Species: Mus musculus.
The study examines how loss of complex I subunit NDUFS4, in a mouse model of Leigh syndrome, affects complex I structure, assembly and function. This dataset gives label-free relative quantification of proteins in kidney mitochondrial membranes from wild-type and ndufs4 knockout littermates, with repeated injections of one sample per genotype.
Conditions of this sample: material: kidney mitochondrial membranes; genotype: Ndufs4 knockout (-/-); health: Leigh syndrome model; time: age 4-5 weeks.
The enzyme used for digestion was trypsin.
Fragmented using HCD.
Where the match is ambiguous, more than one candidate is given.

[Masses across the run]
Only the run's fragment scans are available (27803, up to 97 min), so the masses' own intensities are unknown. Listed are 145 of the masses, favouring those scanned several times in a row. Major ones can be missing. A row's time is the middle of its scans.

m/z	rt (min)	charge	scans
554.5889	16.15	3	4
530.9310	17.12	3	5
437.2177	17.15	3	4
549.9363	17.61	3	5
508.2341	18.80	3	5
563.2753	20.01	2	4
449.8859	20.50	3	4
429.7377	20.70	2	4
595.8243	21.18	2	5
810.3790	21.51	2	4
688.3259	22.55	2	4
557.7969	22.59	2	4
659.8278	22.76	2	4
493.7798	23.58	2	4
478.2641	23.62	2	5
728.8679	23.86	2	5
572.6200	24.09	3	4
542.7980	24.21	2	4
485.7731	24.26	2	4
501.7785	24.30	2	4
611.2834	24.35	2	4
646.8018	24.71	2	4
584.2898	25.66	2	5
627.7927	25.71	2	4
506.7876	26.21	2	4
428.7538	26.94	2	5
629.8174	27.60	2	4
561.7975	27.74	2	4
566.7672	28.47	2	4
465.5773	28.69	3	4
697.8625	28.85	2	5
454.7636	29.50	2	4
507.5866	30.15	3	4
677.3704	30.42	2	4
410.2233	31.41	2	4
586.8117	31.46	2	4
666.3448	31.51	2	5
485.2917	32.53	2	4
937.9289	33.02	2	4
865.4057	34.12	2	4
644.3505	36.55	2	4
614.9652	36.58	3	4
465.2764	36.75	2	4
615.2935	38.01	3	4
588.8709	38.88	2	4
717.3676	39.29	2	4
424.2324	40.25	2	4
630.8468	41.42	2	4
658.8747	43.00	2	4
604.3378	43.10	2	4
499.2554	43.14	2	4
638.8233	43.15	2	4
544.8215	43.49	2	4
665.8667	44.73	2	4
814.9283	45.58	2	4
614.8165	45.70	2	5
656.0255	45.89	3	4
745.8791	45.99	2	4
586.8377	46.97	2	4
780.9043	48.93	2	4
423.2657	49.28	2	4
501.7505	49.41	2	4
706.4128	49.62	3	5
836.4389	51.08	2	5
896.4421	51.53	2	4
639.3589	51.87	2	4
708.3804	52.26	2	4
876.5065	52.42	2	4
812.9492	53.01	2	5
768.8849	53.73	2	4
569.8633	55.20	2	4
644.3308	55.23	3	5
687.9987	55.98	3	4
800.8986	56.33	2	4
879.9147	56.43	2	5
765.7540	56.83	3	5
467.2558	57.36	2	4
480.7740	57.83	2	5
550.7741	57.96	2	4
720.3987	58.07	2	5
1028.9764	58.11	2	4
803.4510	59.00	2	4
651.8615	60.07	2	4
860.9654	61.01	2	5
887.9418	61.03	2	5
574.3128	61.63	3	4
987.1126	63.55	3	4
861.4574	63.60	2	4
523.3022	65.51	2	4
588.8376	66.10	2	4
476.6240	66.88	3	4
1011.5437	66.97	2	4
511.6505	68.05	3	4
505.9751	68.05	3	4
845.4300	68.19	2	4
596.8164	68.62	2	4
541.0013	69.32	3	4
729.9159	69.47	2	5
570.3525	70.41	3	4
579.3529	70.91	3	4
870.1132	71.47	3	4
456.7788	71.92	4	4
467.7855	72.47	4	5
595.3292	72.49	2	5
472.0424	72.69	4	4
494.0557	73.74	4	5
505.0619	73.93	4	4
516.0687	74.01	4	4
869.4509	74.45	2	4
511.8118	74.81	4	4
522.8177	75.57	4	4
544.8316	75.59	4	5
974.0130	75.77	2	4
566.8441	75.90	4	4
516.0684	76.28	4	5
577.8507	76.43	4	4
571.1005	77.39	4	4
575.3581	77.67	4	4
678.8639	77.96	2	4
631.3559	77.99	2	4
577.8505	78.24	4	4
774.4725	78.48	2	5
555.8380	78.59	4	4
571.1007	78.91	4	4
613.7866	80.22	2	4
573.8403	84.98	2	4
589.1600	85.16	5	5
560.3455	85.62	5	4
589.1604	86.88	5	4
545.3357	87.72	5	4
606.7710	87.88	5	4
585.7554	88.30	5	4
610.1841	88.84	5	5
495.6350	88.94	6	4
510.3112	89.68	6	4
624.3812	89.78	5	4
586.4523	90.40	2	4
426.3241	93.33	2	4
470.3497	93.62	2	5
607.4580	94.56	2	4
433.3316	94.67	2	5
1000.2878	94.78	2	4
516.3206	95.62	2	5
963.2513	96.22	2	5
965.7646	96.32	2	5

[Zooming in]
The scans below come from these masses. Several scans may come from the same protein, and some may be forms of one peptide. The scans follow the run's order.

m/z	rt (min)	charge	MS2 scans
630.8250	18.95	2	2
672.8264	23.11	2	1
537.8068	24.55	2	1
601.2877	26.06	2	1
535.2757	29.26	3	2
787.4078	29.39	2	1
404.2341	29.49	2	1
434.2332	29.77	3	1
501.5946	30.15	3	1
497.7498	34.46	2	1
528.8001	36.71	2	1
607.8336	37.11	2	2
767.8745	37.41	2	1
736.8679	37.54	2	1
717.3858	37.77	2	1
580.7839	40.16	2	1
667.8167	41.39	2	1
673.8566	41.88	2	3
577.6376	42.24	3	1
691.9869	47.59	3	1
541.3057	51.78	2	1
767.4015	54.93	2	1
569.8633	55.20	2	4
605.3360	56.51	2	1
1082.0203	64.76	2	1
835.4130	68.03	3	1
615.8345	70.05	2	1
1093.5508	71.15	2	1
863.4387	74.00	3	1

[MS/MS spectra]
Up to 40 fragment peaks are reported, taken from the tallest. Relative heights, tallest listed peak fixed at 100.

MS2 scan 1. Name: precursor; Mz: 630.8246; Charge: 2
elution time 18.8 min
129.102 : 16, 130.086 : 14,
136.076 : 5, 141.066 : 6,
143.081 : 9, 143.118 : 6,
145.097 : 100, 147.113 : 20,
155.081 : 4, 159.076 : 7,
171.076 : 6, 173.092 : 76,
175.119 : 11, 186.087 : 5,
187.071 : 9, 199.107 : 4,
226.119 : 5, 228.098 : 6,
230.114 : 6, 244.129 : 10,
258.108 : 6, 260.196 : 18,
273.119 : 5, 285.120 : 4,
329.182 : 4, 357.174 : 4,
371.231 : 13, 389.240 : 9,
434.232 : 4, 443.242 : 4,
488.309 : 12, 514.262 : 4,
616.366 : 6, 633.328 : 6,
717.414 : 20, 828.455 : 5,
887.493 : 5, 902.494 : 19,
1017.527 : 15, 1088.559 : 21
Possible sequences:
1. TAADGQTQVEIK - near certain, 99%
From: Stress-70 protein, mitochondrial (Hspa9, P38647)
Annotation: 147.113 is y1 | 260.196 is y2 | 389.240 is y3 | 488.309 is y4 | 616.366 is y5 | 717.414 is y6 | 902.494 is y8 | 1017.527 is y9 | 1088.559 is y10 | 173.092 is b2 | 244.129 is b3 | 129.102 is y1-H2O | 130.086 is y1-NH3 | 371.231 is y3-H2O | 443.242 is y8-NH3 2+ | 155.081 is b2-H2O | 226.119 is b3-H2O | 145.097 is a2 | 143.081 is internal-AA | 159.076 is internal-AD-CO | 186.087 is internal-GQ | 187.071 is internal-AD | 230.114 is internal-QT | 258.108 is internal-AAD | 329.182 is internal-TQV | 357.174 is internal-QVE

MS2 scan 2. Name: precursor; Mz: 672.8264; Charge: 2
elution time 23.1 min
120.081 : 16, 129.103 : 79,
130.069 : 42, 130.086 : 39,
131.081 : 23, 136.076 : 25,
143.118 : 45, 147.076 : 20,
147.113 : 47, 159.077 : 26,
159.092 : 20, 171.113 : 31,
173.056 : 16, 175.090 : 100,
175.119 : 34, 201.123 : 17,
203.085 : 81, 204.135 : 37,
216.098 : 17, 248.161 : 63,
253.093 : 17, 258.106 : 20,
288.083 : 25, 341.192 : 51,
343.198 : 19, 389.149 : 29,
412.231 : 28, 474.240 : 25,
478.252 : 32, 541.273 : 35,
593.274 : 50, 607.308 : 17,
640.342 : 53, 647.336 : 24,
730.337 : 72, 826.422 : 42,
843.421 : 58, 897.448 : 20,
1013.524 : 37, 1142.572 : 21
Possible sequences:
1. MAEGIIHDTETK - near certain, 99%
From: Stress-70 protein, mitochondrial (Hspa9, P38647)
Annotation: 147.113 is y1 | 248.161 is y2 | 478.252 is y4 | 593.274 is y5 | 730.337 is y6 | 843.421 is y7 | 1013.524 is y9 | 1142.572 is y10 | 607.308 is y11 2+ | 203.085 is b2 | 389.149 is b4 | 129.103 is y1-H2O | 130.086 is y1-NH3 | 175.090 is a2 | 143.118 is internal-GI-CO | 171.113 is internal-GI | 253.093 is internal-HD

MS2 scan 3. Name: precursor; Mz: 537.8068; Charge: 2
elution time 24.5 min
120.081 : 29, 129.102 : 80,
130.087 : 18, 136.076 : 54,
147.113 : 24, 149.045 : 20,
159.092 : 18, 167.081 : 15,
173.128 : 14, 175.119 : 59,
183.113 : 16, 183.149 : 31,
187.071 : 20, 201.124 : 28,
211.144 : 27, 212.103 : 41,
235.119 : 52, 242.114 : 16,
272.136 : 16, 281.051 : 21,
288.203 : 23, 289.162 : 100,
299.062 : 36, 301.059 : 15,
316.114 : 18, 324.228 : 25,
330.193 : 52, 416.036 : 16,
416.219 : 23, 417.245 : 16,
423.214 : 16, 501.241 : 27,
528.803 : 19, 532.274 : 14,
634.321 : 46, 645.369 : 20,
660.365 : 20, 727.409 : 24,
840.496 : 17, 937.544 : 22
Possible sequences:
1. HPLLIPDNR - near certain, 99%
From: EH domain-containing protein 1 (Ehd1, Q9WVK4) (or a close relative)
Annotation: 175.119 is y1 | 289.162 is y2 | 501.241 is y4 | 727.409 is y6 | 840.496 is y7 | 937.544 is y8 | 235.119 is b2 | 272.136 is y2-NH3 | 330.193 is b3-H2O | 528.803 is prec-H2O 2+ | 324.228 is internal-PLL

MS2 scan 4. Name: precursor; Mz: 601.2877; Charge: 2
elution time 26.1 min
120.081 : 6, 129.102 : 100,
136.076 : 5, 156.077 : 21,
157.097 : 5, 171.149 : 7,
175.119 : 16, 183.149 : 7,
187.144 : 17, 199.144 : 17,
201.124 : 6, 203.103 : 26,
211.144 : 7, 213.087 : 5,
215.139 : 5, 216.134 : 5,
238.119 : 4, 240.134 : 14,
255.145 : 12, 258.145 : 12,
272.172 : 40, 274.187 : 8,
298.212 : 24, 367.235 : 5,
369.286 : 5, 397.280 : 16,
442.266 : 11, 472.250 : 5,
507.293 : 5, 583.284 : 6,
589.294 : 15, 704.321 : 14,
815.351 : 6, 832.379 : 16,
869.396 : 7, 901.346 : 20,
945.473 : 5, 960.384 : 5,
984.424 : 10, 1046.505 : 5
Possible sequences:
1. LKGEMMDLQH - long shot, 30%
From: L-lactate dehydrogenase B chain (Ldhb, P16125) (or a close relative), if the peptide is right
Annotation: 156.077 is y1 | 960.384 is y8 | 1046.505 is b9

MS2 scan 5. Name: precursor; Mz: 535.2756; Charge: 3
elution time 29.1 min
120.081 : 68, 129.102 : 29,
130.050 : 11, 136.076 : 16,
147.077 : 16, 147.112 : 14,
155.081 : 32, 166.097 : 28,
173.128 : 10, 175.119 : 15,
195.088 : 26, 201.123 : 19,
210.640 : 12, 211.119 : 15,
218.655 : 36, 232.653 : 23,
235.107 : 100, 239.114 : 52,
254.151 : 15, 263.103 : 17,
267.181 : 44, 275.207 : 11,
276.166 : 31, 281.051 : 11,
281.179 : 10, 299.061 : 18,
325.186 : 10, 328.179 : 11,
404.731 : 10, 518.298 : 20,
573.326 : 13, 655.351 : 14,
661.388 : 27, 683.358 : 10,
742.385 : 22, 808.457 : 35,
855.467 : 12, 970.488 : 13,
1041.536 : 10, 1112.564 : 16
Possible sequences:
1. HTPGVAADLSHIETR - near certain, 99%
From: Malate dehydrogenase, mitochondrial (Mdh2, P08249)
Annotation: 175.119 is y1 | 276.166 is y2 | 518.298 is y4 | 655.351 is y5 | 328.179 is y5 2+ | 742.385 is y6 | 855.467 is y7 | 970.488 is y8 | 1041.536 is y9 | 1112.564 is y10 | 683.358 is y13 2+ | 239.114 is b2 | 211.119 is a2 | 254.151 is internal-PGV | 325.186 is internal-PGVA

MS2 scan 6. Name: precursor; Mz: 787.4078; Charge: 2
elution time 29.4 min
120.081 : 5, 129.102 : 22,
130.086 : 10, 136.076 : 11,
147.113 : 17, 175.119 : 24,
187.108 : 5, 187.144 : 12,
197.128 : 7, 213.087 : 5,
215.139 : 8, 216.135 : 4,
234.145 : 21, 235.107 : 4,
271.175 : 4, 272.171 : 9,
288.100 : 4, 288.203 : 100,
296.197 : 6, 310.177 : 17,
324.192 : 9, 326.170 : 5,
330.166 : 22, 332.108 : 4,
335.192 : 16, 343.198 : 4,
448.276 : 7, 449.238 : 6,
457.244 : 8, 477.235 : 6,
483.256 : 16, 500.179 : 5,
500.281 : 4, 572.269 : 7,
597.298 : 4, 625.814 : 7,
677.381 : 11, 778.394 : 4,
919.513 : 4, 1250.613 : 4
Possible sequences:
1. (pyro)-QLVSDENKTQLTSK - near certain, 99%
From: Large ribosomal subunit protein uL3m (Mrpl3, Q99N95)
Annotation: 147.113 is y1 | 234.145 is y2 | 335.192 is y3 | 448.276 is y4 | 677.381 is y6 | 919.513 is y8 | 1250.613 is y11 | 625.814 is y11 2+ | 324.192 is b3 | 129.102 is y1-H2O | 130.086 is y1-NH3 | 216.135 is y2-H2O | 197.128 is a2 | 296.197 is a3 | 778.394 is prec-H2O 2+ | 332.108 is internal-SDE | 343.198 is internal-TQL

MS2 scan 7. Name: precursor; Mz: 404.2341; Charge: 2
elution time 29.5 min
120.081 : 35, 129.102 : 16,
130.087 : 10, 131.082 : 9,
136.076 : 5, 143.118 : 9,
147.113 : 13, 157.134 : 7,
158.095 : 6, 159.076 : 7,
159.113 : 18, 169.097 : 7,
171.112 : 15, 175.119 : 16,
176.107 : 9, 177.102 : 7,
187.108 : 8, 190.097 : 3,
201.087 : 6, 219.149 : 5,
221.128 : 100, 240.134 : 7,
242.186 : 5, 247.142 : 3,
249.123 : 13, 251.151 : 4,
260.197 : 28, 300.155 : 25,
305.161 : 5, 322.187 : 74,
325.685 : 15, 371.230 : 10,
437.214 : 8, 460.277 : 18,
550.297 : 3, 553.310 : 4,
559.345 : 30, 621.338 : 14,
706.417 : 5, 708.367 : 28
Possible sequences:
1. TFVAELK - near certain, 99%
From: Malate dehydrogenase, mitochondrial (Mdh2, P08249)
Annotation: 147.113 is y1 | 260.197 is y2 | 460.277 is y4 | 559.345 is y5 | 706.417 is y6 | 249.123 is b2 | 129.102 is y1-H2O | 130.087 is y1-NH3 | 242.186 is y2-H2O | 371.230 is y3-H2O | 221.128 is a2 | 143.118 is internal-VA-CO | 171.112 is internal-VA | 201.087 is internal-AE | 219.149 is internal-FV-CO | 247.142 is internal-FV | 300.155 is internal-VAE | 120.081 is immonium F

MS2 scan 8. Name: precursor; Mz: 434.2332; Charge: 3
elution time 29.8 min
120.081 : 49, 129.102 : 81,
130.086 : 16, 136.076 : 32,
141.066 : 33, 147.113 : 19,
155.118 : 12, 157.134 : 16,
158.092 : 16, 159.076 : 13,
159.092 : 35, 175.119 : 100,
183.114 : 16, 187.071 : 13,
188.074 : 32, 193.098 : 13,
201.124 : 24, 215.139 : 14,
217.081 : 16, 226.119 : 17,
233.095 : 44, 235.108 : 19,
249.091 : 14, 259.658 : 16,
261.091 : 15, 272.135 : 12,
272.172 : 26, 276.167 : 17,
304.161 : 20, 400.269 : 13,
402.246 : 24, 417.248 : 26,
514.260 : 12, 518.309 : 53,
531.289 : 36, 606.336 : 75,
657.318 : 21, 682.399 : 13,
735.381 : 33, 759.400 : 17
Possible sequences:
1. ADNKLDINLER - very likely, 90%
Annotation: 175.119 is y1 | 304.161 is y2 | 417.248 is y3 | 531.289 is y4 | 759.400 is y6 | 187.071 is b2 | 657.318 is b6 | 158.092 is y1-NH3 | 514.260 is y4-NH3 | 159.076 is a2

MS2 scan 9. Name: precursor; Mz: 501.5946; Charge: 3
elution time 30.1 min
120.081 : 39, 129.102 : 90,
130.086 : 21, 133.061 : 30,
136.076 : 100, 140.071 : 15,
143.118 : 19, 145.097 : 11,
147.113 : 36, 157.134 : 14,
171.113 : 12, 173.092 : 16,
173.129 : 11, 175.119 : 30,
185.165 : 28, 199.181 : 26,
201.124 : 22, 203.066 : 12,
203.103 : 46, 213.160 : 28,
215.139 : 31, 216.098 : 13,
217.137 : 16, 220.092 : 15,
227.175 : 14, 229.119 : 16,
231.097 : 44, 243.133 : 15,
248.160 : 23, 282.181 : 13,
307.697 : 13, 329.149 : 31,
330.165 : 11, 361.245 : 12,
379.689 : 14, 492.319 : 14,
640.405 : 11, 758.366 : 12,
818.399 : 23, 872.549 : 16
Possible sequences:
1. ETVIVEGQTEEIR - very likely, 90%
From: Neurofilament heavy polypeptide (Nefh, P19246)
Annotation: 175.119 is y1 | 231.097 is b2 | 330.165 is b3 | 758.366 is y6-NH3 | 379.689 is y6-NH3 2+ | 203.103 is a2

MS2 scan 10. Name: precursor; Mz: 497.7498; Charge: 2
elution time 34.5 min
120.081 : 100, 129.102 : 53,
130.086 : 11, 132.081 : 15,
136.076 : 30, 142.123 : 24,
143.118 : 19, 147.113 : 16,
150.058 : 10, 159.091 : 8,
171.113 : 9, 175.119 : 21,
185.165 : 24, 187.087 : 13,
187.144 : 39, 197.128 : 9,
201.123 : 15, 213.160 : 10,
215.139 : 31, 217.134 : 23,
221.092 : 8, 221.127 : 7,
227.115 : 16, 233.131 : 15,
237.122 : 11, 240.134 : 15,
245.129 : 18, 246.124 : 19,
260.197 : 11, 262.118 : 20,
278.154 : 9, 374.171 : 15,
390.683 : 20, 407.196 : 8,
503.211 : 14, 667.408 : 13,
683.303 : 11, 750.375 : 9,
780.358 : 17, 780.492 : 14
Possible sequences:
1. ITPFEEKM - near certain, 99%
From: Malate dehydrogenase, mitochondrial (Mdh2, P08249)
Annotation: 150.058 is y1 | 278.154 is y2 | 407.196 is y3 | 683.303 is y5 | 780.358 is y6 | 390.683 is y6 2+ | 215.139 is b2 | 197.128 is b2-H2O | 187.144 is a2 | 374.171 is internal-PFE | 503.211 is internal-PFEE | 120.081 is immonium F

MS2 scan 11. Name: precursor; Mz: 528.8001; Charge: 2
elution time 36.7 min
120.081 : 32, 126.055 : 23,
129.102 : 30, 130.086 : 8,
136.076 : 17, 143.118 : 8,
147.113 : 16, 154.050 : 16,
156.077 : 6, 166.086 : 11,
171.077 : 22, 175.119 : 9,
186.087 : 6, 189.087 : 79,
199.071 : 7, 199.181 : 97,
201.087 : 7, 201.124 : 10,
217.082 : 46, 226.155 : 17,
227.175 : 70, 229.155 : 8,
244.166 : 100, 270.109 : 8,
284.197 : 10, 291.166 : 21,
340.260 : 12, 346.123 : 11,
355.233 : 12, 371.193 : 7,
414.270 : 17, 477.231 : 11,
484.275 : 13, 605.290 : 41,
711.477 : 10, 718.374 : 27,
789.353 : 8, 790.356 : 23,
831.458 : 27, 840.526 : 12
Possible sequences:
1. SEEALIGIPK - near certain, 99%
From: Enoyl-[acyl-carrier-protein] reductase, mitochondrial (Mecr, Q9DCS3)
Annotation: 147.113 is y1 | 244.166 is y2 | 414.270 is y4 | 711.477 is y7 | 840.526 is y8 | 217.082 is b2 | 346.123 is b3 | 129.102 is y1-H2O | 130.086 is y1-NH3 | 226.155 is y2-H2O | 199.071 is b2-H2O | 189.087 is a2 | 284.197 is internal-LIG | 355.233 is internal-ALIG

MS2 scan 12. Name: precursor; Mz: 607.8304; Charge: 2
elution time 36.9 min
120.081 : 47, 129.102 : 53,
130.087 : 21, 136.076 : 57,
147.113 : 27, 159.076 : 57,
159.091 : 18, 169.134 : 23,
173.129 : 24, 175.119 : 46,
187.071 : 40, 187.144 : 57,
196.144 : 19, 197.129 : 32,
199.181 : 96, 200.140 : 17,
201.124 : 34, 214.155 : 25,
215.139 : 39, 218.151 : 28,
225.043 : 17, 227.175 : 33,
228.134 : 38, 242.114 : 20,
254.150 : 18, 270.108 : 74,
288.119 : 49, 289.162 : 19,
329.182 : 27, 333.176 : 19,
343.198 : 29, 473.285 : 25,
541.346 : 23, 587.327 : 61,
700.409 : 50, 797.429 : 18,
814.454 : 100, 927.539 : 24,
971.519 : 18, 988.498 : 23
Possible sequences:
1. DATLNLNAINR - near certain, 99%
From: Fructose-bisphosphate aldolase B (Aldob, Q91Y97)
Annotation: 175.119 is y1 | 289.162 is y2 | 473.285 is y4 | 587.327 is y5 | 700.409 is y6 | 814.454 is y7 | 927.539 is y8 | 187.071 is b2 | 288.119 is b3 | 797.429 is y7-NH3 | 270.108 is b3-H2O | 159.076 is a2 | 329.182 is internal-TLN

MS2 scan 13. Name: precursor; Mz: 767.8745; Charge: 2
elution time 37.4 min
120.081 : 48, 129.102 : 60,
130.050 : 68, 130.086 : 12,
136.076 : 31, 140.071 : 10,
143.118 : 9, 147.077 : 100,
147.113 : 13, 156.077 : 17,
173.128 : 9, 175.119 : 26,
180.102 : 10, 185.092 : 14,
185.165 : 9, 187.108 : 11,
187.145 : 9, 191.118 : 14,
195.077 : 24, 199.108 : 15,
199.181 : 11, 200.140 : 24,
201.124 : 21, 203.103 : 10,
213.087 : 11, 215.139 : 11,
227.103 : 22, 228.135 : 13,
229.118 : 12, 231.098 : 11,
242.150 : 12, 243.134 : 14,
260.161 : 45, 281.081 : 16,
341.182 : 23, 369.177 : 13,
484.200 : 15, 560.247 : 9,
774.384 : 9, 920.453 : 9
Possible sequences:
1. ETGVDLTKDNMALQ - likely, 80%
From: Stress-70 protein, mitochondrial (Hspa9, P38647), if the peptide is right
Annotation: 147.077 is y1 | 260.161 is y2 | 920.453 is y8 | 231.098 is b2 | 130.050 is y1-NH3 | 242.150 is y2-H2O | 243.134 is y2-NH3 | 213.087 is b2-H2O | 369.177 is b4-H2O | 484.200 is b5-H2O | 203.103 is a2

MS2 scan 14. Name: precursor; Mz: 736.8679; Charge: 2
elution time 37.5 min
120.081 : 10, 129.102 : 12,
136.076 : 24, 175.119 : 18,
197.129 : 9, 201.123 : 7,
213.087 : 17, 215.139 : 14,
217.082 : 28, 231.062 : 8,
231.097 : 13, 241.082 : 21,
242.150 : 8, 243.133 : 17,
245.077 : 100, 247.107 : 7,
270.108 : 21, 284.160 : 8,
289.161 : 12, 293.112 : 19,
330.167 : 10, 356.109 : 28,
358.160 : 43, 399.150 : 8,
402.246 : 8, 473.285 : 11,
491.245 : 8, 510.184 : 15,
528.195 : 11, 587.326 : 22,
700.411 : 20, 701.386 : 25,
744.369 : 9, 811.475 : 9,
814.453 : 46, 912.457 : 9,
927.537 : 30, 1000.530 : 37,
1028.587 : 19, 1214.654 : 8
Compared with scan 12, this peptide measures about 258.07 Da heavier. Shared peaks include that scan's y1, y2, y4, y5, y6, y7 and y8.
Possible sequences:
1. EEDATLNLNAINR - near certain, 99%
From: Fructose-bisphosphate aldolase B (Aldob, Q91Y97)
Annotation: 175.119 is y1 | 289.161 is y2 | 402.246 is y3 | 473.285 is y4 | 587.326 is y5 | 700.411 is y6 | 814.453 is y7 | 927.537 is y8 | 1028.587 is y9 | 1214.654 is y11 | 241.082 is b2-H2O | 356.109 is b3-H2O | 528.195 is b5-H2O | 231.097 is a2

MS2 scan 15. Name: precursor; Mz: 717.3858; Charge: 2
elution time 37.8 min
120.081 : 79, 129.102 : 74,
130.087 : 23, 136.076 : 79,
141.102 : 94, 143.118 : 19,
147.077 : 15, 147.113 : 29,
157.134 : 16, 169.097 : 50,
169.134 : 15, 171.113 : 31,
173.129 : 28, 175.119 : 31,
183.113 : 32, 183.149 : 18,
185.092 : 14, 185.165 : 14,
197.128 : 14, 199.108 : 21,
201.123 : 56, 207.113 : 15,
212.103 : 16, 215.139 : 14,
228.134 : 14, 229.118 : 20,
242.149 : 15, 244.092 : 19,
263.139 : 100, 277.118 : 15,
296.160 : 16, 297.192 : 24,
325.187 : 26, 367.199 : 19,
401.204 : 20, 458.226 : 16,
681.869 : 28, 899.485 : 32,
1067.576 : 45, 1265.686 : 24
Possible sequences:
1. APPTPAPDDLAQLK - very likely, 90%
From: Protein LYRIC (Mtdh, Q80WJ7)
Annotation: 147.113 is y1 | 899.485 is y8 | 1067.576 is y10 | 1265.686 is y12 | 681.869 is y13 2+ | 169.097 is b2 | 367.199 is b4 | 129.102 is y1-H2O | 130.087 is y1-NH3 | 141.102 is a2 | 296.160 is internal-PPT

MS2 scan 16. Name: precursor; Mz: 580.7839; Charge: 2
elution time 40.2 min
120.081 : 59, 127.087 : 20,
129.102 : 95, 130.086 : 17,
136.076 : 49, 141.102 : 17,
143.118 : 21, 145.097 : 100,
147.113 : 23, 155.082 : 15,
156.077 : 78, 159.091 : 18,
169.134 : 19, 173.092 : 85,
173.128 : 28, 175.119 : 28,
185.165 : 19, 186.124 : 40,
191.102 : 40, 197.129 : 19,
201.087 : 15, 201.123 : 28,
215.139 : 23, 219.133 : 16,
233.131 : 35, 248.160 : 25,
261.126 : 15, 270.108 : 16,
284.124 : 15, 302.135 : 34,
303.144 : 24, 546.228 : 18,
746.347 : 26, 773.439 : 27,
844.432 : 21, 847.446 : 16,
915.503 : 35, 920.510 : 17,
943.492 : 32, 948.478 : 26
Possible sequences:
1. TAELSLDQFH - near certain, 99%
From: Calnexin (Canx, P35564)
Annotation: 156.077 is y1 | 303.144 is y2 | 546.228 is y4 | 746.347 is y6 | 173.092 is b2 | 302.135 is b3 | 155.082 is b2-H2O | 284.124 is b3-H2O | 145.097 is a2 | 120.081 is immonium F

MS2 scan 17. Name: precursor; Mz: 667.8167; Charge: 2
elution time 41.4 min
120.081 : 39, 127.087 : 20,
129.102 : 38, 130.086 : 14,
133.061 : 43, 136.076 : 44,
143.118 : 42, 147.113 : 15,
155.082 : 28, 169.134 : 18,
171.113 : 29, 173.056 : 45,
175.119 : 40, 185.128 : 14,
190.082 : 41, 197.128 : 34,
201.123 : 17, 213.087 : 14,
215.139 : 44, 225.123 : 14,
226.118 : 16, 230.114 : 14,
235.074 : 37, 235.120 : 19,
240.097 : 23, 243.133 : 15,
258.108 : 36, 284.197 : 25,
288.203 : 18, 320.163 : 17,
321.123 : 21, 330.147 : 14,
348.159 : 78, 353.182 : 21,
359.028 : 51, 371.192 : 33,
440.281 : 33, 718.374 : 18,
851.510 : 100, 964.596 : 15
Possible sequences:
1. GILAADESVGTMGN - likely, 80%
From: Fructose-bisphosphate aldolase B (Aldob, Q91Y97), if the peptide is right
Annotation: 133.061 is y1 | 190.082 is y2 | 321.123 is y3 | 171.113 is b2 | 284.197 is b3 | 173.056 is y2-NH3 | 143.118 is a2 | 258.108 is internal-AAD | 371.192 is internal-LAAD

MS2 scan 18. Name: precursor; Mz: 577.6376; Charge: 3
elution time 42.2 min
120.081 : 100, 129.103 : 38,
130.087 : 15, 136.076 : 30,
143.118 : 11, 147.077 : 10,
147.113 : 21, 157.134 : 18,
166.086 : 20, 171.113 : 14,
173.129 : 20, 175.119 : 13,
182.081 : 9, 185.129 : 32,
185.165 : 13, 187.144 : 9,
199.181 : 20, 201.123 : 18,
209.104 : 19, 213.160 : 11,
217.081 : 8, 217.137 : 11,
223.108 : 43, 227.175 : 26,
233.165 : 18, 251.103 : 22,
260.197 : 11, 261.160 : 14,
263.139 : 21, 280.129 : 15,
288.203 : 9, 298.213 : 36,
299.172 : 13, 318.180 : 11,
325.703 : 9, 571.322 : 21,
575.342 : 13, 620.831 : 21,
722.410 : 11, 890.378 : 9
Possible sequences:
1. AHKLDISDEFSEVIK - very likely, 90%
From: EH domain-containing protein 1 (Ehd1, Q9WVK4) (or a close relative)
Annotation: 147.113 is y1 | 260.197 is y2 | 575.342 is y5 | 722.410 is y6 | 209.104 is b2 | 129.103 is y1-H2O | 130.087 is y1-NH3 | 120.081 is immonium F

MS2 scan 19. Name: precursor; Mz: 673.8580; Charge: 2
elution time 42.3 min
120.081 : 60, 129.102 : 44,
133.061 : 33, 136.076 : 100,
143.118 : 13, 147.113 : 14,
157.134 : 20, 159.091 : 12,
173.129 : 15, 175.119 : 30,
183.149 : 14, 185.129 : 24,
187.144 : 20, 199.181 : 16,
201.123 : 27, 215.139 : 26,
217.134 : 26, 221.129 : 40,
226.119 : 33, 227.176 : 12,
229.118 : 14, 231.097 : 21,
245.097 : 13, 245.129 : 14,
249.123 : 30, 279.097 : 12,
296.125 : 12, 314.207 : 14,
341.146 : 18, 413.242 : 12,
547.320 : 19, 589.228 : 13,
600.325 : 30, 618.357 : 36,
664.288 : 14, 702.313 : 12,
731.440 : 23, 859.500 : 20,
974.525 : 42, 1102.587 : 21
Possible sequences:
1. FPQDQLATLTGR - near certain, 99%
From: Malate dehydrogenase, mitochondrial (Mdh2, P08249)
Annotation: 175.119 is y1 | 547.320 is y5 | 618.357 is y6 | 731.440 is y7 | 859.500 is y8 | 974.525 is y9 | 1102.587 is y10 | 600.325 is y11 2+ | 245.129 is b2 | 217.134 is a2 | 341.146 is internal-PQD | 120.081 is immonium F

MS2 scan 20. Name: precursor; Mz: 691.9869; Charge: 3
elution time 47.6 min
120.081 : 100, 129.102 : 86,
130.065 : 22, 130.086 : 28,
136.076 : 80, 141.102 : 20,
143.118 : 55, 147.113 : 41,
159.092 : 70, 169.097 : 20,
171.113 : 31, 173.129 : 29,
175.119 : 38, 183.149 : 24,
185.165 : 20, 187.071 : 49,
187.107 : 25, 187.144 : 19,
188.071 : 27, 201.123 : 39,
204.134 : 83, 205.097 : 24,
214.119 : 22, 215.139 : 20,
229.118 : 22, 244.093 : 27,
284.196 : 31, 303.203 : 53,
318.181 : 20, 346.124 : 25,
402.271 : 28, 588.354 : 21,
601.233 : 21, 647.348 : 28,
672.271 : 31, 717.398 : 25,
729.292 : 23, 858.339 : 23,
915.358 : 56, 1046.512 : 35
Possible sequences:
1. HGYGEGAGEGIDDVEWVVGK - near certain, 99%
From: EH domain-containing protein 1 (Ehd1, Q9WVK4)
Annotation: 147.113 is y1 | 204.134 is y2 | 303.203 is y3 | 402.271 is y4 | 588.354 is y5 | 717.398 is y6 | 1046.512 is y9 | 601.233 is b6 | 672.271 is b7 | 729.292 is b8 | 858.339 is b9 | 915.358 is b10 | 129.102 is y1-H2O | 130.086 is y1-NH3 | 187.107 is y2-NH3 | 143.118 is internal-GI-CO | 171.113 is internal-GI | 187.071 is internal-GE | 201.123 is internal-ID-CO | 229.118 is internal-ID | 244.093 is internal-GEG | 136.076 is immonium Y | 159.092 is immonium W

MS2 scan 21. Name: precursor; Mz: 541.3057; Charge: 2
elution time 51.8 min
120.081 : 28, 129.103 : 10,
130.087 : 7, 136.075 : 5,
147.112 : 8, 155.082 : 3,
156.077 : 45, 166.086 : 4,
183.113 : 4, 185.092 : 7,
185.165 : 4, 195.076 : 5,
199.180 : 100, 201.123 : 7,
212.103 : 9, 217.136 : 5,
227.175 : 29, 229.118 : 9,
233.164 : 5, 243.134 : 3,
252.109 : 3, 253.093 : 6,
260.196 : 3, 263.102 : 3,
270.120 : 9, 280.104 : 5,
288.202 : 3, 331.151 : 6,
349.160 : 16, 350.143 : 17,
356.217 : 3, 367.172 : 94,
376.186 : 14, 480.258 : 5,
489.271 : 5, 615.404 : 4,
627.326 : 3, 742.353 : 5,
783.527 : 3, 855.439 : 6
Possible sequences:
1. LIIDFIPNH - near certain, 99%
From: Amino acid transporter heavy chain SLC3A1 (Slc3a1, Q91WV7)
Annotation: 156.077 is y1 | 270.120 is y2 | 367.172 is y3 | 480.258 is y4 | 627.326 is y5 | 742.353 is y6 | 855.439 is y7 | 227.175 is b2 | 252.109 is y2-H2O | 253.093 is y2-NH3 | 349.160 is y3-H2O | 350.143 is y3-NH3 | 199.180 is a2 | 201.123 is internal-ID-CO | 212.103 is internal-PN | 229.118 is internal-ID | 263.102 is internal-DF | 376.186 is internal-IDF | 489.271 is internal-IIDF | 120.081 is immonium F

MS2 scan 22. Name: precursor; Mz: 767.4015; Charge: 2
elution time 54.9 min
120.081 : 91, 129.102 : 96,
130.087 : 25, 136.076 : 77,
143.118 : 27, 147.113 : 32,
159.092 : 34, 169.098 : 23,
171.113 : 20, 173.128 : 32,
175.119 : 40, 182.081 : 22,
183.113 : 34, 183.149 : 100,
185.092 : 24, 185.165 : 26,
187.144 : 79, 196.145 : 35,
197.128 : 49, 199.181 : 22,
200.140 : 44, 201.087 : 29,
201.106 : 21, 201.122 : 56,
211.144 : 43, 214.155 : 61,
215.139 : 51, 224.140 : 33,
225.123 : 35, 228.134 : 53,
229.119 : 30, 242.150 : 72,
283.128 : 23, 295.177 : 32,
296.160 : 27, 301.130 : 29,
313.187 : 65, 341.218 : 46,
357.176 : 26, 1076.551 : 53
Possible sequences:
1. QLAPIWDKLGETY - likely, 65%
From: Protein disulfide-isomerase (P4hb, P09103), if the peptide is right
Annotation: 182.081 is y1 | 283.128 is y2 | 242.150 is b2 | 313.187 is b3 | 224.140 is b2-H2O | 225.123 is b2-NH3 | 295.177 is b3-H2O | 296.160 is b3-NH3 | 214.155 is a2 | 136.076 is immonium Y | 159.092 is immonium W

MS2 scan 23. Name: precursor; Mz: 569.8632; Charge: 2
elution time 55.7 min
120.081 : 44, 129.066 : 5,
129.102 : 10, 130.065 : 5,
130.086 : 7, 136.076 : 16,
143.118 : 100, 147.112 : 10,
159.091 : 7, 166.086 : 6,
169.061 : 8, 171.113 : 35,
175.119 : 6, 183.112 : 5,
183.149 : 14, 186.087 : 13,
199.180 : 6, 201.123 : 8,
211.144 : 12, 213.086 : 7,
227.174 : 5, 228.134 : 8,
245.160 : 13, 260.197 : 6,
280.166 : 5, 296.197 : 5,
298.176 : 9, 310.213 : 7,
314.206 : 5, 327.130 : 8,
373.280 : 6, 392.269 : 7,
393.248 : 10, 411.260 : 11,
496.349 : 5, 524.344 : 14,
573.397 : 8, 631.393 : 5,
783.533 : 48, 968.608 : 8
Possible sequences:
1. GIGQPLSLLLK - near certain, 99%
From: Malate dehydrogenase, mitochondrial (Mdh2, P08249)
Annotation: 147.112 is y1 | 260.197 is y2 | 373.280 is y3 | 573.397 is y5 | 783.533 is y7 | 392.269 is y7 2+ | 968.608 is y9 | 171.113 is b2 | 228.134 is b3 | 129.102 is y1-H2O | 130.086 is y1-NH3 | 143.118 is a2 | 183.112 is internal-LS-H2O | 183.149 is internal-PL-CO | 186.087 is internal-GQ | 199.180 is internal-LL-CO | 201.123 is internal-LS | 211.144 is internal-PL | 227.174 is internal-LL | 280.166 is internal-PLS-H2O | 296.197 is internal-LSL-H2O | 298.176 is internal-PLS | 314.206 is internal-LSL | 411.260 is internal-PLSL | 524.344 is internal-PLSLL

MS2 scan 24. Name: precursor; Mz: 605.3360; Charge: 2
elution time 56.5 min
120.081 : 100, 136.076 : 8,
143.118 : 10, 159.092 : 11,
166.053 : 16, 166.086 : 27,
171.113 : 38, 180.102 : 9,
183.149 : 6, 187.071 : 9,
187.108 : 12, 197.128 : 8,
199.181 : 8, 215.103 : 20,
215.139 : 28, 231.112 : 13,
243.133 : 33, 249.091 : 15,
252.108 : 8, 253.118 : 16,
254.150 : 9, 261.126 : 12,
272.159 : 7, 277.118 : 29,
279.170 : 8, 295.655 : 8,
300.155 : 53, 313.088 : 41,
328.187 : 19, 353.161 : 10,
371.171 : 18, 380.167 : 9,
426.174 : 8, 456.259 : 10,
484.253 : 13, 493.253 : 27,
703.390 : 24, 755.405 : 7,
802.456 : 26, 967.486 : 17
Possible sequences:
1. HNQLPLVIEF - near certain, 99%
From: Protein disulfide-isomerase (P4hb, P09103)
Annotation: 166.086 is y1 | 252.108 is b2 | 380.167 is b3 | 493.253 is b4 | 295.655 is b5 2+ | 703.390 is b6 | 802.456 is b7 | 277.118 is y2-H2O | 120.081 is immonium F

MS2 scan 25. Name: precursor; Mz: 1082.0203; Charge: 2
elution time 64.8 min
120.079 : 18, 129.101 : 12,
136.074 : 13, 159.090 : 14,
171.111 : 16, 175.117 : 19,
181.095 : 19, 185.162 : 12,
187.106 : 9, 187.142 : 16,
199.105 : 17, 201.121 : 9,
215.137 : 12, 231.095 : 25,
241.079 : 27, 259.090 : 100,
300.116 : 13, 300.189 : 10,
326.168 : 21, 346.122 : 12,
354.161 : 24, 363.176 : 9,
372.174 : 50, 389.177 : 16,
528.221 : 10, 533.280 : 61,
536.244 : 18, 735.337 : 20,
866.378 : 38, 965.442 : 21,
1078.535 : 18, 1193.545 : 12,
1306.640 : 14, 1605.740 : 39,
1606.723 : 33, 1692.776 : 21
Possible sequences:
1. EEIVSPSDLDLVMSDGLGMR - near certain, 99%
From: Lambda-crystallin homolog (Cryl1, Q99KP3)
Annotation: 175.117 is y1 | 363.176 is y3 | 533.280 is y5 | 735.337 is y7 | 866.378 is y8 | 965.442 is y9 | 1078.535 is y10 | 1193.545 is y11 | 1306.640 is y12 | 1605.740 is y15 | 1692.776 is y16 | 259.090 is b2 | 372.174 is b3 | 241.079 is b2-H2O | 354.161 is b3-H2O | 231.095 is a2 | 171.111 is internal-GL | 187.106 is internal-VS | 300.116 is internal-PSD | 300.189 is internal-IVS | 528.221 is internal-PSDLD

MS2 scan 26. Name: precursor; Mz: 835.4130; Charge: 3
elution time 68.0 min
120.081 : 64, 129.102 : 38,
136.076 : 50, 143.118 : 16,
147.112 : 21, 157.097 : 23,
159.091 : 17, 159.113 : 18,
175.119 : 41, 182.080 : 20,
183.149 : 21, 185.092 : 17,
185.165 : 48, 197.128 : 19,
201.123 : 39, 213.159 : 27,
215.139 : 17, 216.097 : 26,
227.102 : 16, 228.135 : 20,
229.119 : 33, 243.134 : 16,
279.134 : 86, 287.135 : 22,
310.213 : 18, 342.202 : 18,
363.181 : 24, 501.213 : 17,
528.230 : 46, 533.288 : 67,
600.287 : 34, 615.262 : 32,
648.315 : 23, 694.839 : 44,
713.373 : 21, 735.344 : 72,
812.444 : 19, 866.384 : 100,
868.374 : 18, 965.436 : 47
Relative to scan 25, the neutral mass is about 341.19 Da heavier. Recurring here: scan 25's y1, y3, y5, y7 and y8. Moved by the same mass: scan 25's b2 to 600.287 (b5 here), b3 to 713.373 (b6 here).
Possible sequences:
1. LVEEEIVSPSDLDLVMSDGLGMR - near certain, 99%
From: Lambda-crystallin homolog (Cryl1, Q99KP3)
Annotation: 175.119 is y1 | 363.181 is y3 | 533.288 is y5 | 648.315 is y6 | 735.344 is y7 | 866.384 is y8 | 213.159 is b2 | 342.202 is b3 | 600.287 is b5 | 713.373 is b6 | 812.444 is b7 | 185.165 is a2 | 157.097 is internal-SP-CO | 185.092 is internal-SP | 201.123 is internal-VE-CO | 215.139 is internal-EI-CO | 228.135 is internal-GLG | 229.119 is internal-VE | 243.134 is internal-EI | 528.230 is internal-PSDLD

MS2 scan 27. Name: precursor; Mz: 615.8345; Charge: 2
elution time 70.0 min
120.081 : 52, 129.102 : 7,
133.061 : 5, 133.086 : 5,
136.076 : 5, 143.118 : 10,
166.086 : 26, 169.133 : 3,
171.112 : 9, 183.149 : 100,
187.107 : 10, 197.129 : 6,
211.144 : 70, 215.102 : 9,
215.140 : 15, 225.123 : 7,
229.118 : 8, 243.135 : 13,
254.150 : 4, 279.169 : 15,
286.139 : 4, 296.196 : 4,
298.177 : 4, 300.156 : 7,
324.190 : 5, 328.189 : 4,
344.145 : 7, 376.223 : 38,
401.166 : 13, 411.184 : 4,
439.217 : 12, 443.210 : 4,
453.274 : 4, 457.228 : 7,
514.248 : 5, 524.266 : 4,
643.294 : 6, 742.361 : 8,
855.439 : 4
Possible sequences:
1. ELVDVEGIPLF - near certain, 99%
From: Sulfotransferase 1 family member D1 (Sult1d1, Q3UZZ6)
Annotation: 166.086 is y1 | 279.169 is y2 | 376.223 is y3 | 243.135 is b2 | 457.228 is b4 | 742.361 is b7 | 855.439 is b8 | 225.123 is b2-H2O | 324.190 is b3-H2O | 439.217 is b4-H2O | 215.140 is a2 | 286.139 is internal-VEG | 300.156 is internal-EGI | 328.189 is internal-LVD | 344.145 is internal-DVE | 401.166 is internal-DVEG | 443.210 is internal-VDVE | 120.081 is immonium F

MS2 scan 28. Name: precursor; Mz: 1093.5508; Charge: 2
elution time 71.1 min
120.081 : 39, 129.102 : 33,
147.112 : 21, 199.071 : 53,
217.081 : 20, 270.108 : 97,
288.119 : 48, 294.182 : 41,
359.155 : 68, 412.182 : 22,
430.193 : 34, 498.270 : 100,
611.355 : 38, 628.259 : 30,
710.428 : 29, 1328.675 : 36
Possible sequences:
1. DTAAAESLVDSSEVTVIGFFK - near certain, 99%
From: Protein disulfide-isomerase (P4hb, P09103)
Annotation: 147.112 is y1 | 294.182 is y2 | 498.270 is y4 | 611.355 is y5 | 710.428 is y6 | 1328.675 is y12 | 217.081 is b2 | 288.119 is b3 | 359.155 is b4 | 430.193 is b5 | 129.102 is y1-H2O | 199.071 is b2-H2O | 270.108 is b3-H2O | 412.182 is b5-H2O | 628.259 is b7-H2O | 120.081 is immonium F

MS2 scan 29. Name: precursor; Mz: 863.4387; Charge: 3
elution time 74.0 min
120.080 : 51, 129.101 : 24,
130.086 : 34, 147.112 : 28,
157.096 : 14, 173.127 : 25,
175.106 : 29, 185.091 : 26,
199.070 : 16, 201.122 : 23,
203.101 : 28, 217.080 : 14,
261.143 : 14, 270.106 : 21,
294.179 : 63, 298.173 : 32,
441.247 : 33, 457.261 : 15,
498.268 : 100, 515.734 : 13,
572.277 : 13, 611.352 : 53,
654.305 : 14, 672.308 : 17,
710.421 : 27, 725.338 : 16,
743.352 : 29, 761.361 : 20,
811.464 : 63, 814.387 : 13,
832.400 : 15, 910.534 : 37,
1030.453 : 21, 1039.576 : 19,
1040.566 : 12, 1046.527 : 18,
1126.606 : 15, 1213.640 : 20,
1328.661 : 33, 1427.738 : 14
Relative to scan 28, this peptide measures about 402.21 Da heavier. The peaks in common include scan 28's y1, y2, y4, y5, y6 and y12. Moved by the same mass: that scan's b4 to 761.361 (b8 here), b5 to 832.400 (b9 here).
Possible sequences:
1. TTLSDTAAAESLVDSSEVTVIGFFK - near certain, 99%
From: Protein disulfide-isomerase (P4hb, P09103)
Annotation: 147.112 is y1 | 294.179 is y2 | 441.247 is y3 | 498.268 is y4 | 611.352 is y5 | 710.421 is y6 | 811.464 is y7 | 910.534 is y8 | 1039.576 is y9 | 1126.606 is y10 | 1213.640 is y11 | 1328.661 is y12 | 1427.738 is y13 | 203.101 is b2 | 761.361 is b8 | 832.400 is b9 | 129.101 is y1-H2O | 130.086 is y1-NH3 | 185.091 is b2-H2O | 298.173 is b3-H2O | 743.352 is b8-H2O | 814.387 is b9-H2O | 1030.453 is b11-H2O | 175.106 is a2 | 173.127 is internal-LS-CO | 199.070 is internal-DT-H2O | 201.122 is internal-LS | 217.080 is internal-DT | 120.080 is immonium F

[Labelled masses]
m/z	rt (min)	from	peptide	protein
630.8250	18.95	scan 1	TAADGQTQVEIK	Hspa9
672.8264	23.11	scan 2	MAEGIIHDTETK	Hspa9
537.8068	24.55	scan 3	HPLLIPDNR	Ehd1 (or a close relative)
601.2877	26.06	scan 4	LKGEMMDLQH (only a guess)	Ldhb (or a close relative), if the peptide is right
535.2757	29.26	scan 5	HTPGVAADLSHIETR	Mdh2
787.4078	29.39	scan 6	(pyro)-QLVSDENKTQLTSK	Mrpl3
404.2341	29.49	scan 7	TFVAELK	Mdh2
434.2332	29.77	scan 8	ADNKLDINLER	-
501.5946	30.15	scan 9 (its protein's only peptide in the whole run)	ETVIVEGQTEEIR	Nefh (rests on one peptide)
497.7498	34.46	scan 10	ITPFEEKM	Mdh2
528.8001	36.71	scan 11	SEEALIGIPK	Mecr
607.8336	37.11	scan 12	DATLNLNAINR	Aldob
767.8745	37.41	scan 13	ETGVDLTKDNMALQ (uncertain)	Hspa9, if the peptide is right
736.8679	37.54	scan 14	EEDATLNLNAINR	Aldob
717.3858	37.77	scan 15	APPTPAPDDLAQLK	Mtdh
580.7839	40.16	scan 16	TAELSLDQFH	Canx
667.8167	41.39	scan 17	GILAADESVGTMGN (uncertain)	Aldob, if the peptide is right
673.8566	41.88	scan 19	FPQDQLATLTGR	Mdh2
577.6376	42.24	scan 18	AHKLDISDEFSEVIK	Ehd1 (or a close relative)
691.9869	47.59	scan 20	HGYGEGAGEGIDDVEWVVGK	Ehd1
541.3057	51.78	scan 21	LIIDFIPNH	Slc3a1
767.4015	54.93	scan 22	QLAPIWDKLGETY (uncertain)	P4hb, if the peptide is right
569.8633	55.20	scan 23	GIGQPLSLLLK	Mdh2
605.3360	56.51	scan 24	HNQLPLVIEF	P4hb
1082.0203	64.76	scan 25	EEIVSPSDLDLVMSDGLGMR	Cryl1
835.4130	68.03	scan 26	LVEEEIVSPSDLDLVMSDGLGMR	Cryl1
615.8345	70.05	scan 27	ELVDVEGIPLF	Sult1d1
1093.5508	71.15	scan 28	DTAAAESLVDSSEVTVIGFFK	P4hb
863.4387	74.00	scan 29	TTLSDTAAAESLVDSSEVTVIGFFK	P4hb

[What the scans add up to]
- Scans 1 and 2: 2 peptides of Stress-70 protein, mitochondrial (Hspa9, P38647). These scans cover residues 474-485 and 584-595 of its 679 residues. Scan 13 may belong here too.
- Scans 3, 18 and 20: 3 peptides of EH domain-containing protein 1 (Ehd1, Q9WVK4). These scans cover residues 191-205, 260-268 and 424-443 of its 534 residues. 2 of the peptides could also come from a close relative.
- Scans 5, 7, 10, 19 and 23: 5 peptides of Malate dehydrogenase, mitochondrial (Mdh2, P08249). These scans cover residues 35-45, 60-74, 179-185, 218-229 and 308-315 of its 338 residues.
- Scans 12 and 14: 2 peptides of Fructose-bisphosphate aldolase B (Aldob, Q91Y97). These scans cover residues 277-289 of its 364 residues. Scan 17 may belong here too.
- Scans 24, 28 and 29: 3 peptides of Protein disulfide-isomerase (P4hb, P09103). These scans cover residues 140-164 and 233-242 of its 509 residues. Scan 22 may belong here too.
- Scans 25 and 26: 2 peptides of Lambda-crystallin homolog (Cryl1, Q99KP3). These scans cover residues 209-231 of its 319 residues.